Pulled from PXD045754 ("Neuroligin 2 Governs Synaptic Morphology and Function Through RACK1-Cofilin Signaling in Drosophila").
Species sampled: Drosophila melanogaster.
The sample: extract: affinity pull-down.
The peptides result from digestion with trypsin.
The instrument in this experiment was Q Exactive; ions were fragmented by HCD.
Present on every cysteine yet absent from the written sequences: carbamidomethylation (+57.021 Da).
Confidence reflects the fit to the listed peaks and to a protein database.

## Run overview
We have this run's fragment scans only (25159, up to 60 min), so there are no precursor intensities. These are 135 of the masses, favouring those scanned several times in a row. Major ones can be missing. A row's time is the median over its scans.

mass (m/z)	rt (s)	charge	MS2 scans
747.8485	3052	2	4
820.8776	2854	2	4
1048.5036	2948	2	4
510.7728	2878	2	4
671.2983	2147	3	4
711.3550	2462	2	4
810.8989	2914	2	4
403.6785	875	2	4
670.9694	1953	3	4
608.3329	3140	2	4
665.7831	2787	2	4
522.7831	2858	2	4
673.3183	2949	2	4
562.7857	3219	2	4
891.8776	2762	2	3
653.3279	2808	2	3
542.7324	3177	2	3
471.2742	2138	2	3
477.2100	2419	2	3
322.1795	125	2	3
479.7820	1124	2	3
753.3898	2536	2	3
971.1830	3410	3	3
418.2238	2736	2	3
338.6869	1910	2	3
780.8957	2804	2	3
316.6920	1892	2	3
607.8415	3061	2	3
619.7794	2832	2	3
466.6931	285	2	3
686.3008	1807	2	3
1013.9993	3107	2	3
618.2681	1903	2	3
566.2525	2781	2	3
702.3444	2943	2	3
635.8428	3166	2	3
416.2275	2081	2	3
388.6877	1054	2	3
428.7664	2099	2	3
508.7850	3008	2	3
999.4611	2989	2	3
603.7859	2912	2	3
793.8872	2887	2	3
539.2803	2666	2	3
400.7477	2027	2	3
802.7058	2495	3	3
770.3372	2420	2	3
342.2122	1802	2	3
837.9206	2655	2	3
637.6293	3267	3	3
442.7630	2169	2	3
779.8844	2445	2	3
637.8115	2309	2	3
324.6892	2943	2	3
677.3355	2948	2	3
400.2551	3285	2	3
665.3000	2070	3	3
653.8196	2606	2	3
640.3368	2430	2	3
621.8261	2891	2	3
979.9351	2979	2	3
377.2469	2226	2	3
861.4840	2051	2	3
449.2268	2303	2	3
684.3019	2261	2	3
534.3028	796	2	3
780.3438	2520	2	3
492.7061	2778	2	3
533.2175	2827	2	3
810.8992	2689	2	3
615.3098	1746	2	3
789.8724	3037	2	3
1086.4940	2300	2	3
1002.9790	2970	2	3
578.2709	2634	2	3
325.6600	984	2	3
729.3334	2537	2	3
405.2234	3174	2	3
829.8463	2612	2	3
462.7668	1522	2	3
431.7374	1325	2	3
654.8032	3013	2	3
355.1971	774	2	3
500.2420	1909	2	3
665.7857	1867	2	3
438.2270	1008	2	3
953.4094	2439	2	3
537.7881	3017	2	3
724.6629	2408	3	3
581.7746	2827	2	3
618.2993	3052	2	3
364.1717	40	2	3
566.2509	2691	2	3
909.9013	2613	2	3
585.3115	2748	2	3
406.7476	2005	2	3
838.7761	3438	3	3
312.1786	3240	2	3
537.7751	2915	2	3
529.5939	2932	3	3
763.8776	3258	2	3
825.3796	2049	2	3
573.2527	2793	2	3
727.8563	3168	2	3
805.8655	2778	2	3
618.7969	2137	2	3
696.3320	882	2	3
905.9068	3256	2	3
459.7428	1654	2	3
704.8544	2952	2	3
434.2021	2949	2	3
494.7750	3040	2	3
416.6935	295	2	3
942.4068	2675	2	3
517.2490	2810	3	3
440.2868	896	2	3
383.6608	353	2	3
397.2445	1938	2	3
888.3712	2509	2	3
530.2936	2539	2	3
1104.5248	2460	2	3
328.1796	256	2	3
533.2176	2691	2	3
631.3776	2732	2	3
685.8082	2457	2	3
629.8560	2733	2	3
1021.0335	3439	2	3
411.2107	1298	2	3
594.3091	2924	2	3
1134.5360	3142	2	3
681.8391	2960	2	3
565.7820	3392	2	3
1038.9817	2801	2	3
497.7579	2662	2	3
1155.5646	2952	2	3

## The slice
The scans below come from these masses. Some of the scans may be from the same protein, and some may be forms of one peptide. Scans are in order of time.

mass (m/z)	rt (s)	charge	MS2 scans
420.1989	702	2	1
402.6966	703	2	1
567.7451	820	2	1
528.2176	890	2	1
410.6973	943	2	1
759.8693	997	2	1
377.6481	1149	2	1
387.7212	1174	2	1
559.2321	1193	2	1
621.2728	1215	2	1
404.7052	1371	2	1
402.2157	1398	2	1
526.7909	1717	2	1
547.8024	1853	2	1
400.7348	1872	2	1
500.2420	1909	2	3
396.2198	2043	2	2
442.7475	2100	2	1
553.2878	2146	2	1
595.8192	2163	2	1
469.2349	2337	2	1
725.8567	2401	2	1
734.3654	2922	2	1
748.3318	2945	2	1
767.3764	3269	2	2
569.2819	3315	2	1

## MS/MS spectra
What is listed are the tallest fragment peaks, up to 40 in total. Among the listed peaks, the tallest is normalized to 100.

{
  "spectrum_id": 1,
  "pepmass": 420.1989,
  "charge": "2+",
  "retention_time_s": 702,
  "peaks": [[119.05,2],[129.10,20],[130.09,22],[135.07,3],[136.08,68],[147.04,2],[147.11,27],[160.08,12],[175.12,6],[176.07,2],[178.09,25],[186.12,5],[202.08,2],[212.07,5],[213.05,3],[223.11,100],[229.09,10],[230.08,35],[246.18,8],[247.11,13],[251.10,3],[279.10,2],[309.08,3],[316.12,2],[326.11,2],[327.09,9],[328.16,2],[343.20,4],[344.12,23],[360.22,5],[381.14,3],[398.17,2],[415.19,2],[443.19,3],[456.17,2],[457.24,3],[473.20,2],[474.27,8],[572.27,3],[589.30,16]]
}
Annotation: 147.11 is y1, 246.18 is y2, 360.22 is y3, 474.27 is y4, 589.30 is y5, 251.10 is b2, 129.10 is y1-H2O, 130.09 is y1-NH3, 343.20 is y3-NH3, 457.24 is y4-NH3, 572.27 is y5-NH3, 223.11 is a2, 202.08 is int(DN-CO), 229.09 is int(NN), 230.08 is int(DN), 279.10 is int(YD), 328.16 is int(NNV), 344.12 is int(DNN), 443.19 is int(DNNV), 136.08 is Y immonium
Candidate: SYDNNVK
Conf.: secure, 99%

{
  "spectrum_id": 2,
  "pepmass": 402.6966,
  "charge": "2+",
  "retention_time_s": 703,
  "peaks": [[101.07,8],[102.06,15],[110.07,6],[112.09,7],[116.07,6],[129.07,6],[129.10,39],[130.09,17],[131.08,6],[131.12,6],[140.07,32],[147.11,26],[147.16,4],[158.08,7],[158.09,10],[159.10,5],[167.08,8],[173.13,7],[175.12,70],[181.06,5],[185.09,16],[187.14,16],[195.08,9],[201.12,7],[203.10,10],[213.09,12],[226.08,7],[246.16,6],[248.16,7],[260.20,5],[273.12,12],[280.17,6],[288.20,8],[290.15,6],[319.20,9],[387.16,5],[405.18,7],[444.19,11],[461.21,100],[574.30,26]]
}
Annotation: 175.12 is y1, 290.15 is y2, 461.21 is y4, 574.30 is y5, 158.09 is y1-NH3, 273.12 is y2-NH3, 387.16 is y3-NH3, 444.19 is y4-NH3, 213.09 is b2-H2O, 102.06 is a1, 203.10 is a2, 112.09 is R-NH3 immonium
Candidate: ETIGNDR
Conf.: probable, 95%

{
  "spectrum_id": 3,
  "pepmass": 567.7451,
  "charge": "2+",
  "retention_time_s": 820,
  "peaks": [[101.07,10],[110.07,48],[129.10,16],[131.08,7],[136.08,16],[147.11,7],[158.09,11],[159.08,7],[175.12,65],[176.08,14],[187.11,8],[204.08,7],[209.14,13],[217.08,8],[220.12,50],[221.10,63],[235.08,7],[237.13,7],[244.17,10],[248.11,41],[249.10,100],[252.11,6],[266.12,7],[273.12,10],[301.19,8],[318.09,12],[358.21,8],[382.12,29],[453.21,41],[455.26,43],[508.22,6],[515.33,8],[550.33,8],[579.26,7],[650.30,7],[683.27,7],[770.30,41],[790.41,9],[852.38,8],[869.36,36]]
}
Annotation: 175.12 is y1, 453.21 is y3, 683.27 is y5, 770.30 is y6, 869.36 is y7, 266.12 is b2, 158.09 is y1-NH3, 273.12 is y2-NH3, 248.11 is b2-H2O, 249.10 is b2-NH3, 101.07 is a1, 187.11 is int(VS), 209.14 is int(HV-CO), 237.13 is int(HV), 318.09 is int(SDD), 110.07 is H immonium, 136.08 is Y immonium
Candidate: QHVSDDYDR
Conf.: secure, 99%

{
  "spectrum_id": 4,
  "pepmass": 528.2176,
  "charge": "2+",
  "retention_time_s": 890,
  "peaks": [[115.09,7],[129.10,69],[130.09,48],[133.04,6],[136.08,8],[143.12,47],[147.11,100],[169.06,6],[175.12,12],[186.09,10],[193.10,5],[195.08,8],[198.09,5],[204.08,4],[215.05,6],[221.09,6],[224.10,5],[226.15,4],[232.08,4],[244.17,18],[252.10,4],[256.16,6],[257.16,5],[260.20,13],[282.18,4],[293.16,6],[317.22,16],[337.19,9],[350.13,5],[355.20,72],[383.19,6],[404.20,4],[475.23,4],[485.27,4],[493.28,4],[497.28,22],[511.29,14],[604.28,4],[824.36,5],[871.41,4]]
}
Annotation: 147.11 is y1, 244.17 is y2, 404.20 is y3, 475.23 is y4, 604.28 is y5, 824.36 is y7, 232.08 is b2, 129.10 is y1-H2O, 130.09 is y1-NH3, 226.15 is y2-H2O, 204.08 is a2, 350.13 is int(GYE), 133.04 is C(cam) immonium, 136.08 is Y immonium
Candidate: ACGYEACPK
Conf.: secure, 99%

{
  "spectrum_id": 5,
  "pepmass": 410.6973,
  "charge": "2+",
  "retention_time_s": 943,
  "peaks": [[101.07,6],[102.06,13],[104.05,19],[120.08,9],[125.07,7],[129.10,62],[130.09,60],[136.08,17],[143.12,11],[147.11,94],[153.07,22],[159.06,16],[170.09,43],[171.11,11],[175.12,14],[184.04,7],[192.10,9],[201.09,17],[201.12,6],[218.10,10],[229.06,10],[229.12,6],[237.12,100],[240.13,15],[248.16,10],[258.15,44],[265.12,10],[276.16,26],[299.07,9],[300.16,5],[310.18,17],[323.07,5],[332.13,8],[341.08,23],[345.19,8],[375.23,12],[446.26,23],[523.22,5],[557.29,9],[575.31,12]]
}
Annotation: 147.11 is y1, 276.16 is y2, 375.23 is y3, 446.26 is y4, 575.31 is y5, 129.10 is y1-H2O, 130.09 is y1-NH3, 258.15 is y2-H2O, 557.29 is y5-H2O, 229.06 is b2-NH3, 218.10 is a2, 300.16 is int(EAV), 332.13 is int(MEA), 102.06 is E immonium, 104.05 is M immonium
Candidate: NMEAVEK
Conf.: secure, 99%

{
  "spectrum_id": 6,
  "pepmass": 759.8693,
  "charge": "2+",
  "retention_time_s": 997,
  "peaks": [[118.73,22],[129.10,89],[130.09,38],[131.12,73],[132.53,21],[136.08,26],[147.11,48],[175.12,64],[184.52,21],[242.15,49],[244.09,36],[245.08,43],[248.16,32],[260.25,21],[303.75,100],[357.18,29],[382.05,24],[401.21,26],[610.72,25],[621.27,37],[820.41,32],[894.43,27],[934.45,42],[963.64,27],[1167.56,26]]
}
Annotation: 147.11 is y1, 248.16 is y2, 621.27 is y5, 820.41 is y7, 934.45 is y8, 242.15 is b2, 357.18 is b3, 129.10 is y1-H2O, 130.09 is y1-NH3
Candidate: IQDEVNAKDEETK
Conf.: secure, 99%

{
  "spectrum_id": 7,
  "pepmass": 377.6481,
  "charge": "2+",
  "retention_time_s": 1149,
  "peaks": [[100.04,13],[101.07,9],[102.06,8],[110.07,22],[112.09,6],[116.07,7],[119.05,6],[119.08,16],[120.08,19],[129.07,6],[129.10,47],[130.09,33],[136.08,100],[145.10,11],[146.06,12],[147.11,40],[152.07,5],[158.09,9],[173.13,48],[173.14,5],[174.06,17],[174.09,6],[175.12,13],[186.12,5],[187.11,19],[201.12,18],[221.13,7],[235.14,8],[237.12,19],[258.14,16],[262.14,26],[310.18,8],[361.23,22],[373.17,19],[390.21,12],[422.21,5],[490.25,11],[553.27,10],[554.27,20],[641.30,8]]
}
Annotation: no assignments
Candidate: unidentified

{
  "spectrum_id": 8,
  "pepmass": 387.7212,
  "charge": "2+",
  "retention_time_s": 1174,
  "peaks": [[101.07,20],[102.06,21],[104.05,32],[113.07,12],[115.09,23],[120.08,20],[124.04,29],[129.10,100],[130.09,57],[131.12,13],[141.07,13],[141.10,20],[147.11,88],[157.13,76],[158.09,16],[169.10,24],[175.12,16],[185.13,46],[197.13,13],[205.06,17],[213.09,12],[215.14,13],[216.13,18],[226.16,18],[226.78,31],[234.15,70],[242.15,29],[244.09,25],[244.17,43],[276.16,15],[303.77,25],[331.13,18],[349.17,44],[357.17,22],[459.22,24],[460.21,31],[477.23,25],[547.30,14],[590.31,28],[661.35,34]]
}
Annotation: 147.11 is y1, 234.15 is y2, 349.17 is y3, 477.23 is y4, 590.31 is y5, 661.35 is y6, 185.13 is b2, 129.10 is y1-H2O, 130.09 is y1-NH3, 216.13 is y2-H2O, 459.22 is y4-H2O, 460.21 is y4-NH3, 157.13 is a2, 242.15 is int(LQ), 244.09 is int(QD), 331.13 is int(QDS), 357.17 is int(LQD), 101.07 is Q immonium
Candidate: IALQDSK
Conf.: secure, 99%

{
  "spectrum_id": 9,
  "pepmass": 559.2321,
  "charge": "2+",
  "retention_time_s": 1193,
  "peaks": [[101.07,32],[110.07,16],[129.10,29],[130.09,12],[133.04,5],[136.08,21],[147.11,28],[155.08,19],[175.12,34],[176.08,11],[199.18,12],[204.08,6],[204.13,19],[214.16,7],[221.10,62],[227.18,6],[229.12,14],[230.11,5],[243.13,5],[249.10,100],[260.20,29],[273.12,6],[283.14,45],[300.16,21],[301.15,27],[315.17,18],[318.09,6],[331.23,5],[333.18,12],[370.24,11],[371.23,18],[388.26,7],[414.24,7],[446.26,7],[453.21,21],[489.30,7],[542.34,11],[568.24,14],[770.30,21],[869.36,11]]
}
Against scan 3, the neutral mass is about 17.03 Da lighter. The peaks in common include scan 3's y1, y3, y6 and y7. Moved by the same mass: that scan's b2 to 249.10.
Annotation: 175.12 is y1, 453.21 is y3, 568.24 is y4, 770.30 is y6, 869.36 is y7, 249.10 is b2, 273.12 is y2-NH3, 221.10 is a2, 318.09 is int(SDD), 101.07 is Q immonium, 110.07 is H immonium, 136.08 is Y immonium
Candidate: [-17.0265]-QHVSDDYDR
Conf.: secure, 99%

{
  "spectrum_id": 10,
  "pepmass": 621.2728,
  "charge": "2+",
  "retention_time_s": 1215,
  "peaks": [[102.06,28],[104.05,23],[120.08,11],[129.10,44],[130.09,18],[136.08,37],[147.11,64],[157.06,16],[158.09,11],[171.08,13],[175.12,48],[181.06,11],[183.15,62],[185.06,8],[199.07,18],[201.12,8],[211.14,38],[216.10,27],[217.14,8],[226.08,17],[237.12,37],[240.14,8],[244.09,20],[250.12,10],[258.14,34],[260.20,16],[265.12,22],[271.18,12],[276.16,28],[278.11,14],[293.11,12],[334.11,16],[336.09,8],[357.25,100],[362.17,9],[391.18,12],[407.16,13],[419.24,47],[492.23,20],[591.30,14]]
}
Annotation: 147.11 is y1, 276.16 is y2, 391.18 is y3, 492.23 is y4, 591.30 is y5, 244.09 is b2, 129.10 is y1-H2O, 130.09 is y1-NH3, 258.14 is y2-H2O, 226.08 is b2-H2O, 216.10 is a2, 407.16 is int(ENY), 102.06 is E immonium, 136.08 is Y immonium
Candidate: NENYEVTDEK selected as M+1
Conf.: secure, 99%

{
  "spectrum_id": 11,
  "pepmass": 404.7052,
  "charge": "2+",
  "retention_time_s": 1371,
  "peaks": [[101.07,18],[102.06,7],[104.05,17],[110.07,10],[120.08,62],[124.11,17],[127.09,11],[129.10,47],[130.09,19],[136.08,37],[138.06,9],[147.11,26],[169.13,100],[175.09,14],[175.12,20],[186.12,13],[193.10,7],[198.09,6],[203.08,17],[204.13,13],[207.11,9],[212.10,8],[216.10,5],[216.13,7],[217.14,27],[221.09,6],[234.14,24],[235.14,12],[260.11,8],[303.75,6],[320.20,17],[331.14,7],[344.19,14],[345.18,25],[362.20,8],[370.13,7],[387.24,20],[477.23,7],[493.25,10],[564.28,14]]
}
Annotation: 147.11 is y1, 234.14 is y2, 362.20 is y3, 493.25 is y4, 564.28 is y5, 129.10 is y1-H2O, 130.09 is y1-NH3, 216.13 is y2-H2O, 344.19 is y3-H2O, 345.18 is y3-NH3, 217.14 is a2, 331.14 is int(AMQ), 101.07 is Q immonium, 104.05 is M immonium
Candidate: LMAMQSK
Conf.: secure, 99%

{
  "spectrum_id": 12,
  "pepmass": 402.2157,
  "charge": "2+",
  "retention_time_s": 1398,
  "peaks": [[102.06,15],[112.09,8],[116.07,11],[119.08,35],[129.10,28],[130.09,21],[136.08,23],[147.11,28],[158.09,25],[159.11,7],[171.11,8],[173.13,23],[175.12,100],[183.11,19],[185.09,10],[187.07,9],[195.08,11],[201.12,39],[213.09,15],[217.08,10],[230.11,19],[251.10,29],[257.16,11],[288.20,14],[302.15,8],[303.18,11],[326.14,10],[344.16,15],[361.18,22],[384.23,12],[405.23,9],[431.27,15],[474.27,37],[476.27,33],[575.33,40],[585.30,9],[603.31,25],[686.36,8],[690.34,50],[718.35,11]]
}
Annotation: 175.12 is y1, 361.18 is y3, 474.27 is y4, 603.31 is y5, 690.34 is y6, 201.12 is b2, 158.09 is y1-NH3, 344.16 is y3-NH3, 585.30 is y5-H2O, 183.11 is b2-H2O, 173.13 is a2, 171.11 is int(LG), 187.07 is int(GE), 217.08 is int(SE), 102.06 is E immonium, 112.09 is R-NH3 immonium
Candidate: LSELGER
Conf.: secure, 99%

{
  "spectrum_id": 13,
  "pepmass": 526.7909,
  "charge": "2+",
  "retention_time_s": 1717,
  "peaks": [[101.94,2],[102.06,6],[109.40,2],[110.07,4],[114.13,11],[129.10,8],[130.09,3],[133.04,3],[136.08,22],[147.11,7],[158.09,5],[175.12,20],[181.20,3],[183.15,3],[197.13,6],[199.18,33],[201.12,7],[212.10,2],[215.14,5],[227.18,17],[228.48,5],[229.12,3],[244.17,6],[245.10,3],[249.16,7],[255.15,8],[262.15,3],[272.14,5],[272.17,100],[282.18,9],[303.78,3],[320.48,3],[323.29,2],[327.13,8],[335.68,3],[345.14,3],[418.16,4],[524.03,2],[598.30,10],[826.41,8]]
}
Annotation: 175.12 is y1, 272.17 is y2, 598.30 is y5, 826.41 is y7, 227.18 is b2, 158.09 is y1-NH3, 255.15 is y2-NH3, 199.18 is a2, 201.12 is int(VE-CO), 212.10 is int(PN), 229.12 is int(VE), 327.13 is int(PND), 102.06 is E immonium
Candidate: IIVEPNDPR
Conf.: uncertain, 60%
Not ruled out: other - uncertain, 40%

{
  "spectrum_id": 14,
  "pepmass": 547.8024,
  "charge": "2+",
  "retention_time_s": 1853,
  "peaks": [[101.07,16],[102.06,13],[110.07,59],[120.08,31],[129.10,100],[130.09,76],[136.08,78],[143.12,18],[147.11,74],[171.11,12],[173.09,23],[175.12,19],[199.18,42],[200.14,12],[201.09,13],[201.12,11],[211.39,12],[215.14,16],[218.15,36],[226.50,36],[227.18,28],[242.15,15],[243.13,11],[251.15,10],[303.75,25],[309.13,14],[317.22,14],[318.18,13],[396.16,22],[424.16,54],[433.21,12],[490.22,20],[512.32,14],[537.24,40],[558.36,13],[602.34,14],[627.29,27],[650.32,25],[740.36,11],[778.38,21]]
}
Annotation: 147.11 is y1, 218.15 is y2, 317.22 is y3, 558.36 is y5, 424.16 is b4, 537.24 is b5, 650.32 is b6, 778.38 is b7, 129.10 is y1-H2O, 130.09 is y1-NH3, 200.14 is y2-H2O, 201.12 is y2-NH3, 396.16 is a4, 309.13 is int(GNH), 101.07 is Q immonium, 110.07 is H immonium
Candidate: DGNHILQVAK
Conf.: secure, 99%

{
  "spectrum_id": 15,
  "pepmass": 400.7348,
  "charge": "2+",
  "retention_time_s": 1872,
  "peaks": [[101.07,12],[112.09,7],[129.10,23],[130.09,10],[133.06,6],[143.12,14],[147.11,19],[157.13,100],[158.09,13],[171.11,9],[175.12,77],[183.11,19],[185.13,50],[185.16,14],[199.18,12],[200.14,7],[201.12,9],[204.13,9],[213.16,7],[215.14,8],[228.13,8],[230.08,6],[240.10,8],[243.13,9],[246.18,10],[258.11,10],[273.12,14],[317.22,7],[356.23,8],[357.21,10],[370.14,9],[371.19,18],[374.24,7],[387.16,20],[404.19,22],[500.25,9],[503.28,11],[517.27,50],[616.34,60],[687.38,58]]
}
Annotation: 175.12 is y1, 404.19 is y3, 517.27 is y4, 616.34 is y5, 687.38 is y6, 185.13 is b2, 158.09 is y1-NH3, 273.12 is y2-NH3, 387.16 is y3-NH3, 500.25 is y4-NH3, 157.13 is a2, 143.12 is int(AV-CO), 171.11 is int(AV), 185.16 is int(VL-CO), 200.14 is int(LN-CO), 213.16 is int(VL), 228.13 is int(LN), 230.08 is int(ND), 112.09 is R-NH3 immonium
Candidate: IAVLNDR
Conf.: secure, 99%

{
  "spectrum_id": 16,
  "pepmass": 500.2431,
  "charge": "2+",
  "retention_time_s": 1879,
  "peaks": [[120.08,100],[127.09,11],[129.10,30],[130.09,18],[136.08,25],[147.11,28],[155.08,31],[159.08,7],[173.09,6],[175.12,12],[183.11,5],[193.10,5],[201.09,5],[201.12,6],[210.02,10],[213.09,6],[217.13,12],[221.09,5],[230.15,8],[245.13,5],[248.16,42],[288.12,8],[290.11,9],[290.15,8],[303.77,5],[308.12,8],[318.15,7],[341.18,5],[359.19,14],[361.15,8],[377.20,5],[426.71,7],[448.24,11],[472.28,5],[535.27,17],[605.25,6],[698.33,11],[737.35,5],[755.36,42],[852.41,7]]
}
Annotation: 147.11 is y1, 248.16 is y2, 377.20 is y3, 448.24 is y4, 535.27 is y5, 698.33 is y6, 755.36 is y7, 852.41 is y8, 426.71 is y8++, 245.13 is b2, 129.10 is y1-H2O, 130.09 is y1-NH3, 230.15 is y2-H2O, 359.19 is y3-H2O, 737.35 is y7-H2O, 217.13 is a2, 127.09 is int(PG-CO), 155.08 is int(PG), 159.08 is int(SA), 173.09 is int(AE-CO), 193.10 is int(GY-CO), 201.09 is int(AE), 221.09 is int(GY), 288.12 is int(SAE), 290.11 is int(GYS-H2O), 308.12 is int(GYS), 318.15 is int(PGY), 605.25 is int(PGYSAE), 120.08 is F immonium, 136.08 is Y immonium
Candidate: FPGYSAETK
Conf.: secure, 99%

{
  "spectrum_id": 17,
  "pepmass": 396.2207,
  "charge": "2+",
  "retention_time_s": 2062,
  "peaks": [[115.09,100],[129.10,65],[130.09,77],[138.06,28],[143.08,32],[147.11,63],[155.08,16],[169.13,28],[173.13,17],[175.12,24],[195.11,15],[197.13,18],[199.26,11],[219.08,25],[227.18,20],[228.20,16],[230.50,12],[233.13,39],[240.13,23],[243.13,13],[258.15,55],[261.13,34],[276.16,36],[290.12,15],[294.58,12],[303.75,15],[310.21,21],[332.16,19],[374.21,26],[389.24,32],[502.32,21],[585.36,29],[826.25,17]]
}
Annotation: 147.11 is y1, 276.16 is y2, 389.24 is y3, 502.32 is y4, 143.08 is b2, 290.12 is b3, 129.10 is y1-H2O, 130.09 is y1-NH3, 258.15 is y2-H2O, 585.36 is y5-CH4SO, 115.09 is a2, 219.08 is int(AM[+15.9949]), 227.18 is int(LL), 233.13 is int(M[+15.9949]L-CO), 243.13 is int(LE), 261.13 is int(M[+15.9949]L), 332.16 is int(AM[+15.9949]L), 374.21 is int(M[+15.9949]LL)
Candidate: AAM[+15.9949]LLEK
Conf.: secure, 99%

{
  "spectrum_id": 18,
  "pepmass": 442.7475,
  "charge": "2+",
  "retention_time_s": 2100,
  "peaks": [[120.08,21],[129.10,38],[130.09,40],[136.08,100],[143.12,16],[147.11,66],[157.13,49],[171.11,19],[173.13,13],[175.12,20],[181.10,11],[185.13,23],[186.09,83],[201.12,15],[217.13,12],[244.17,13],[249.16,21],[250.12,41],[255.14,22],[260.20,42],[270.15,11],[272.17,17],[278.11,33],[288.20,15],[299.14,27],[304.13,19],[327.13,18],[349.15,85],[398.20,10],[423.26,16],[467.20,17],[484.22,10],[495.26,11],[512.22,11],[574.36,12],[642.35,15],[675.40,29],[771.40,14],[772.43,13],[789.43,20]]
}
Annotation: 147.11 is y1, 260.20 is y2, 423.26 is y3, 771.40 is y6, 185.13 is b2, 129.10 is y1-H2O, 130.09 is y1-NH3, 157.13 is a2, 349.15 is int(ANY), 512.22 is int(ANYY), 136.08 is Y immonium
Candidate: IANYYIK
Conf.: secure, 99%

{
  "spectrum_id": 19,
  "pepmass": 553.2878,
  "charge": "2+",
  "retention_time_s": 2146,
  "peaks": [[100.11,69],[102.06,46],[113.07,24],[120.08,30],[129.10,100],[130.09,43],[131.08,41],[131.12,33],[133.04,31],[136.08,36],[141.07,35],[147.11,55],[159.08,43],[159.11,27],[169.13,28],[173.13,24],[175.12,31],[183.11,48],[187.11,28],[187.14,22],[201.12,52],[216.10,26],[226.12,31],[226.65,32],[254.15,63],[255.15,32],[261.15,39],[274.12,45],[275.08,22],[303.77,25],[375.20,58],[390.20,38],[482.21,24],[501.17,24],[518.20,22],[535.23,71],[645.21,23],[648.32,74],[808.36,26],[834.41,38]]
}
Annotation: 147.11 is y1, 261.15 is y2, 375.20 is y3, 535.23 is y4, 648.32 is y5, 834.41 is y7, 159.08 is b2, 129.10 is y1-H2O, 130.09 is y1-NH3, 518.20 is y4-NH3, 141.07 is b2-H2O, 254.15 is b3-H2O, 131.08 is a2, 133.04 is C(cam) immonium
Candidate: GTLSVLCNNK
Conf.: secure, 99%

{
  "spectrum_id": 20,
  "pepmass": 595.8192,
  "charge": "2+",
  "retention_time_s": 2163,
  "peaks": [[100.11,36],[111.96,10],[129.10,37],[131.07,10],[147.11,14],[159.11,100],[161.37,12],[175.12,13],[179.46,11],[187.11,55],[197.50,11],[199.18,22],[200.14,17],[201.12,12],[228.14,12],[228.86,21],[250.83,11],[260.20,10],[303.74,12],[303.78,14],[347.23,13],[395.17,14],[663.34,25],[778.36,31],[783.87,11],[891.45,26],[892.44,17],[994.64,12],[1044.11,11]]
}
Annotation: 147.11 is y1, 260.20 is y2, 347.23 is y3, 663.34 is y6, 778.36 is y7, 891.45 is y8, 187.11 is b2, 129.10 is y1-H2O, 159.11 is a2, 201.12 is int(SL)
Candidate: SVIIDSNDSLK
Conf.: secure, 99%

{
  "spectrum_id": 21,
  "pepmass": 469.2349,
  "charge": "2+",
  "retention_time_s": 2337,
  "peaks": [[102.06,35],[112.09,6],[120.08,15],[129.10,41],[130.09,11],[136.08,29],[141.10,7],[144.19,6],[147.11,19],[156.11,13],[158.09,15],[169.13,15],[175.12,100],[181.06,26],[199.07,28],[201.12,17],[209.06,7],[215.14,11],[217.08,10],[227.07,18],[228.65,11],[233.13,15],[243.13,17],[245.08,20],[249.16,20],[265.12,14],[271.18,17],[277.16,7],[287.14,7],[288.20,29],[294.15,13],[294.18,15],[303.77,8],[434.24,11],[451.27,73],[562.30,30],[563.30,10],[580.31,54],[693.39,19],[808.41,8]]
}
Annotation: 175.12 is y1, 288.20 is y2, 451.27 is y3, 580.31 is y4, 693.39 is y5, 808.41 is y6, 245.08 is b2, 158.09 is y1-NH3, 271.18 is y2-NH3, 434.24 is y3-NH3, 562.30 is y4-H2O, 227.07 is b2-H2O, 102.06 is a1, 217.08 is a2, 215.14 is int(LE-CO), 243.13 is int(LE), 249.16 is int(YL-CO), 277.16 is int(YL), 112.09 is R-NH3 immonium, 136.08 is Y immonium
Candidate: EDLEYLR
Conf.: secure, 99%

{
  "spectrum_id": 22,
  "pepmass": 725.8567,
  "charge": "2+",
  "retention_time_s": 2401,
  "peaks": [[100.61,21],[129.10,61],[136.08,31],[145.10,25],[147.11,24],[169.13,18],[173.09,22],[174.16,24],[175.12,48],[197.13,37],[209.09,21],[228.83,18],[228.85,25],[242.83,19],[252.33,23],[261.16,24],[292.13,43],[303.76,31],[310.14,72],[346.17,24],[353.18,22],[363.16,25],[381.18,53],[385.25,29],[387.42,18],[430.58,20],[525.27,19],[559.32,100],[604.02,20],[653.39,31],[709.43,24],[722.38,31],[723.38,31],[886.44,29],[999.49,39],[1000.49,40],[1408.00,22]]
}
Annotation: 175.12 is y1, 559.32 is y5, 722.38 is y6, 999.49 is y8, 209.09 is b2, 310.14 is b3, 381.18 is b4, 346.17 is y3-NH3, 353.18 is y6-NH3++, 292.13 is b3-H2O, 363.16 is b4-H2O, 145.10 is int(TA-CO), 169.13 is int(PV-CO), 173.09 is int(TA), 197.13 is int(PV), 136.08 is Y immonium, 1000.49 is y8 iso1
Candidate: [-17.0265]-QPTAANYYPVTSR
Conf.: probable, 90%

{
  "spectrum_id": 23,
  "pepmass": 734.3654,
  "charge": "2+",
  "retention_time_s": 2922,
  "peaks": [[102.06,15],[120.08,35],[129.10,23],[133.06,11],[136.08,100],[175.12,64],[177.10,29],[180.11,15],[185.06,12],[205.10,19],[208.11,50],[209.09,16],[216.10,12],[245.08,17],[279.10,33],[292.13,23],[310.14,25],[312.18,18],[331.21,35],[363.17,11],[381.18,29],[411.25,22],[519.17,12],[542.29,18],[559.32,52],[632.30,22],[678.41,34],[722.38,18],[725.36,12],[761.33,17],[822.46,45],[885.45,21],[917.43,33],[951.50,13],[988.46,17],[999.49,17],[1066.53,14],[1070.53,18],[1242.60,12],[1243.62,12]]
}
Compared with scan 22, this peptide measures about 17.02 Da heavier. Recurring here: that scan's y1, y5, y6 and y8.
Annotation: 175.12 is y1, 559.32 is y5, 722.38 is y6, 885.45 is y7, 999.49 is y8, 1070.53 is y9, 542.29 is y5-NH3, 208.11 is b2-H2O, 209.09 is b2-NH3, 310.14 is b3-NH3, 381.18 is b4-NH3, 725.36 is parent-H2O++, 136.08 is Y immonium
Candidate: QPTAANYYPVTSR
Conf.: secure, 99%
Further peaks fit a co-eluting peptide: GFDCAGVEGEDVGR [z=2] - 205.10 is b2, 331.21 is y3, 632.30 is y6, 917.43 is y9, 988.46 is y10

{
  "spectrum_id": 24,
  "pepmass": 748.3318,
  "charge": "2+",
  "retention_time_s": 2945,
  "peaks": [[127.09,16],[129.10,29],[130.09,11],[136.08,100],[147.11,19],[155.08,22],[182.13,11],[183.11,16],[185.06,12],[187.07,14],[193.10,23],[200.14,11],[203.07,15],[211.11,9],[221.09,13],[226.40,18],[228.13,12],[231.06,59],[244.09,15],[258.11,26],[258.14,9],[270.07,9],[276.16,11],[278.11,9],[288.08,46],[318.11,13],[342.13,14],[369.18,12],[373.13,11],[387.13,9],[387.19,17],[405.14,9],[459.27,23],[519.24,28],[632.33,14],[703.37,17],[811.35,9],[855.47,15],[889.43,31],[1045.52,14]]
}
Annotation: 147.11 is y1, 276.16 is y2, 519.24 is y4, 632.33 is y5, 703.37 is y6, 889.43 is y8, 1045.52 is y10, 231.06 is b2, 288.08 is b3, 129.10 is y1-H2O, 130.09 is y1-NH3, 258.14 is y2-H2O, 387.19 is y3-H2O, 270.07 is b3-H2O, 203.07 is a2, 187.07 is int(GE), 193.10 is int(GY-CO), 200.14 is int(LN-CO), 221.09 is int(GY), 228.13 is int(LN), 244.09 is int(NE), 258.11 is int(GEA), 278.11 is int(GYG), 373.13 is int(NEE), 136.08 is Y immonium
Candidate: DDGYGVGEALNEEK
Conf.: secure, 99%

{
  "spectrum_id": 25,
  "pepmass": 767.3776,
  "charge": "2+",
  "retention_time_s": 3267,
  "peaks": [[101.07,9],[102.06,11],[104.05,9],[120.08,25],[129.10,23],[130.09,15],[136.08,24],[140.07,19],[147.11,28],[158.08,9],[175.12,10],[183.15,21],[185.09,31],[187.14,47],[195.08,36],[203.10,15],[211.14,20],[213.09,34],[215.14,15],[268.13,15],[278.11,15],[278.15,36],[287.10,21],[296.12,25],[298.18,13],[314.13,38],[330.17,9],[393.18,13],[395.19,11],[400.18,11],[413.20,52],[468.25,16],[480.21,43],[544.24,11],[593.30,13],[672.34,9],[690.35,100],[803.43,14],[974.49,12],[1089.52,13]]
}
Annotation: 147.11 is y1, 278.15 is y2, 393.18 is y3, 480.21 is y4, 593.30 is y5, 690.35 is y6, 803.43 is y7, 974.49 is y9, 1089.52 is y10, 129.10 is y1-H2O, 130.09 is y1-NH3, 672.34 is y6-H2O, 213.09 is b2-H2O, 314.13 is b3-H2O, 102.06 is a1, 203.10 is a2, 183.15 is int(LP-CO), 187.14 is int(TL-CO), 211.14 is int(LP), 215.14 is int(TL), 287.10 is int(DGN), 298.18 is int(PLS), 330.17 is int(TLD), 400.18 is int(LDGN), 413.20 is int(PLSD), 544.24 is int(PLSDM), 104.05 is M immonium
Candidate: ETTLDGNLPLSDMK
Conf.: secure, 99%

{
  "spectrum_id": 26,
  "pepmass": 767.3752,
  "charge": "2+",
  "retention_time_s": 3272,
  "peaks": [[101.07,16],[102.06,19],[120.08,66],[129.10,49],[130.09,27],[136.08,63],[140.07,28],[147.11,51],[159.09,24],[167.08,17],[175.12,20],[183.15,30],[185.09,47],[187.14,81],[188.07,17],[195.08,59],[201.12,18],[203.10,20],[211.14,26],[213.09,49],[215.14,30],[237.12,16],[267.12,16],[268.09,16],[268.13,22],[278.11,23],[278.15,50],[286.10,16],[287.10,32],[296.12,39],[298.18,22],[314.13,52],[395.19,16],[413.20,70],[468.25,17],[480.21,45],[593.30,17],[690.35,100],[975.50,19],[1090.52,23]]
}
Same precursor as scan 25 and at about the same time. Shared peaks include that scan's y1, y2, y4, y5 and y6.
Annotation: 147.11 is y1, 278.15 is y2, 480.21 is y4, 593.30 is y5, 690.35 is y6, 129.10 is y1-H2O, 130.09 is y1-NH3, 213.09 is b2-H2O, 314.13 is b3-H2O, 102.06 is a1, 203.10 is a2, 287.10 is int(DGN), 298.18 is int(PLS), 413.20 is int(PLSD)
Candidate: ETTLDGNLPLSDMK
Conf.: probable, 90%

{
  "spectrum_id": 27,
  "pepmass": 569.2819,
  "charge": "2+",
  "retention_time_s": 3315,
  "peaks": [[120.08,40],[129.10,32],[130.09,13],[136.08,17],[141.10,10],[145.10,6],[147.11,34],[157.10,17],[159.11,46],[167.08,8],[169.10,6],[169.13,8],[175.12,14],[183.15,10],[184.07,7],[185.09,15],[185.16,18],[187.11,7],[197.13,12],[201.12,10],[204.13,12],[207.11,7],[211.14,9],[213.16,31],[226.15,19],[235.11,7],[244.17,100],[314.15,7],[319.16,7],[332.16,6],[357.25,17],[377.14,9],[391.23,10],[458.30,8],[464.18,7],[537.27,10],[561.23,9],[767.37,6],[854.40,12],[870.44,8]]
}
Annotation: 147.11 is y1, 244.17 is y2, 391.23 is y3, 767.37 is y6, 854.40 is y7, 187.11 is b2, 129.10 is y1-H2O, 130.09 is y1-NH3, 226.15 is y2-H2O, 169.10 is b2-H2O, 159.11 is a2, 157.10 is int(PS-CO), 167.08 is int(PS-H2O), 169.13 is int(VP-CO), 185.09 is int(PS), 197.13 is int(VP), 207.11 is int(SF-CO), 235.11 is int(SF), 314.15 is int(PSF-H2O), 332.16 is int(PSF), 377.14 is int(FND), 464.18 is int(SFND), 561.23 is int(PSFND), 120.08 is F immonium
Candidate: SVPSFNDFPK
Conf.: secure, 99%

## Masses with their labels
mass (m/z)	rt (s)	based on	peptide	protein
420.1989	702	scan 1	SYDNNVK	Alpha-mannosidase (T2GG67)
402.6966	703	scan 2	ETIGNDR	Acsf2
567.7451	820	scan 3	QHVSDDYDR	Alpha-mannosidase (T2GG67)
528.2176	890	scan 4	ACGYEACPK	Alpha-mannosidase (T2GG67)
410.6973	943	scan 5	NMEAVEK	Moe
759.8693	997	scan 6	IQDEVNAKDEETK	Moe
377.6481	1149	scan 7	unknown	-
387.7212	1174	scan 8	IALQDSK	Alpha-mannosidase (T2GG67)
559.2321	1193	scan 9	[-17.0265]-QHVSDDYDR	Alpha-mannosidase (T2GG67)
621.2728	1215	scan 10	NENYEVTDEK selected as M+1	Alpha-mannosidase (T2GG67)
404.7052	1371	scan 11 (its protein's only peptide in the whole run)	LMAMQSK	lectin-30A (rests on one peptide)
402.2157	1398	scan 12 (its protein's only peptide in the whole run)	LSELGER	Syb (rests on one peptide)
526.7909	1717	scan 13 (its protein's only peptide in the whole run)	IIVEPNDPR (uncertain)	RhoGDI, if the peptide is right (rests on one peptide)
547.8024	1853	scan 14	DGNHILQVAK	Alpha-mannosidase (T2GG67)
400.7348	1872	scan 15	IAVLNDR	Alpha-mannosidase (T2GG67)
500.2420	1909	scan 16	FPGYSAETK	RpL5
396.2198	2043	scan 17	AAM[+15.9949]LLEK	ACSL1
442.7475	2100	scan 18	IANYYIK	Alpha-mannosidase (T2GG67)
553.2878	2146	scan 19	GTLSVLCNNK	ACSL1
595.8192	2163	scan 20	SVIIDSNDSLK	Acsf2
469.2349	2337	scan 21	EDLEYLR	Alpha-mannosidase (T2GG67)
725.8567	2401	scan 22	[-17.0265]-QPTAANYYPVTSR	Alpha-mannosidase (T2GG67)
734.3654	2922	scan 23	QPTAANYYPVTSR	Alpha-mannosidase (T2GG67)
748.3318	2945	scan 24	DDGYGVGEALNEEK	Alpha-mannosidase (T2GG67)
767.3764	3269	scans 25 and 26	ETTLDGNLPLSDMK	Alpha-mannosidase (T2GG67)
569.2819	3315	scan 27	SVPSFNDFPK	Alpha-mannosidase (T2GG67)

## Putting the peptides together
- Scans 1, 3, 4, 8, 9, 10, 14, 15, 18, 21, 22, 23, 24, 25, 26 and 27: 13 peptides of Alpha-mannosidase (CG9468-RA, T2GG67). These scans cover residues 45-53, 277-283, 397-406, 421-427, 445-453, 524-533, 571-577, 786-805, 808-814, 837-850, 903-912 and 961-974 of its 1028 residues.
- Scans 2 and 20: 2 peptides of Medium-chain acyl-CoA ligase ACSF2, mitochondrial (Acsf2, Q9VMR6). These scans cover residues 190-200 and 450-456 of its 593 residues.
- Scans 5 and 6: 2 peptides of Moesin/ezrin/radixin homolog 1 (Moe, P46150). These scans cover residues 402-408 and 425-437 of its 578 residues.
- Scans 17 and 19: 2 peptides of Long-chain-fatty-acid--CoA ligase (ACSL1, Q9VVT8). These scans cover residues 217-223 and 626-635 of its 704 residues.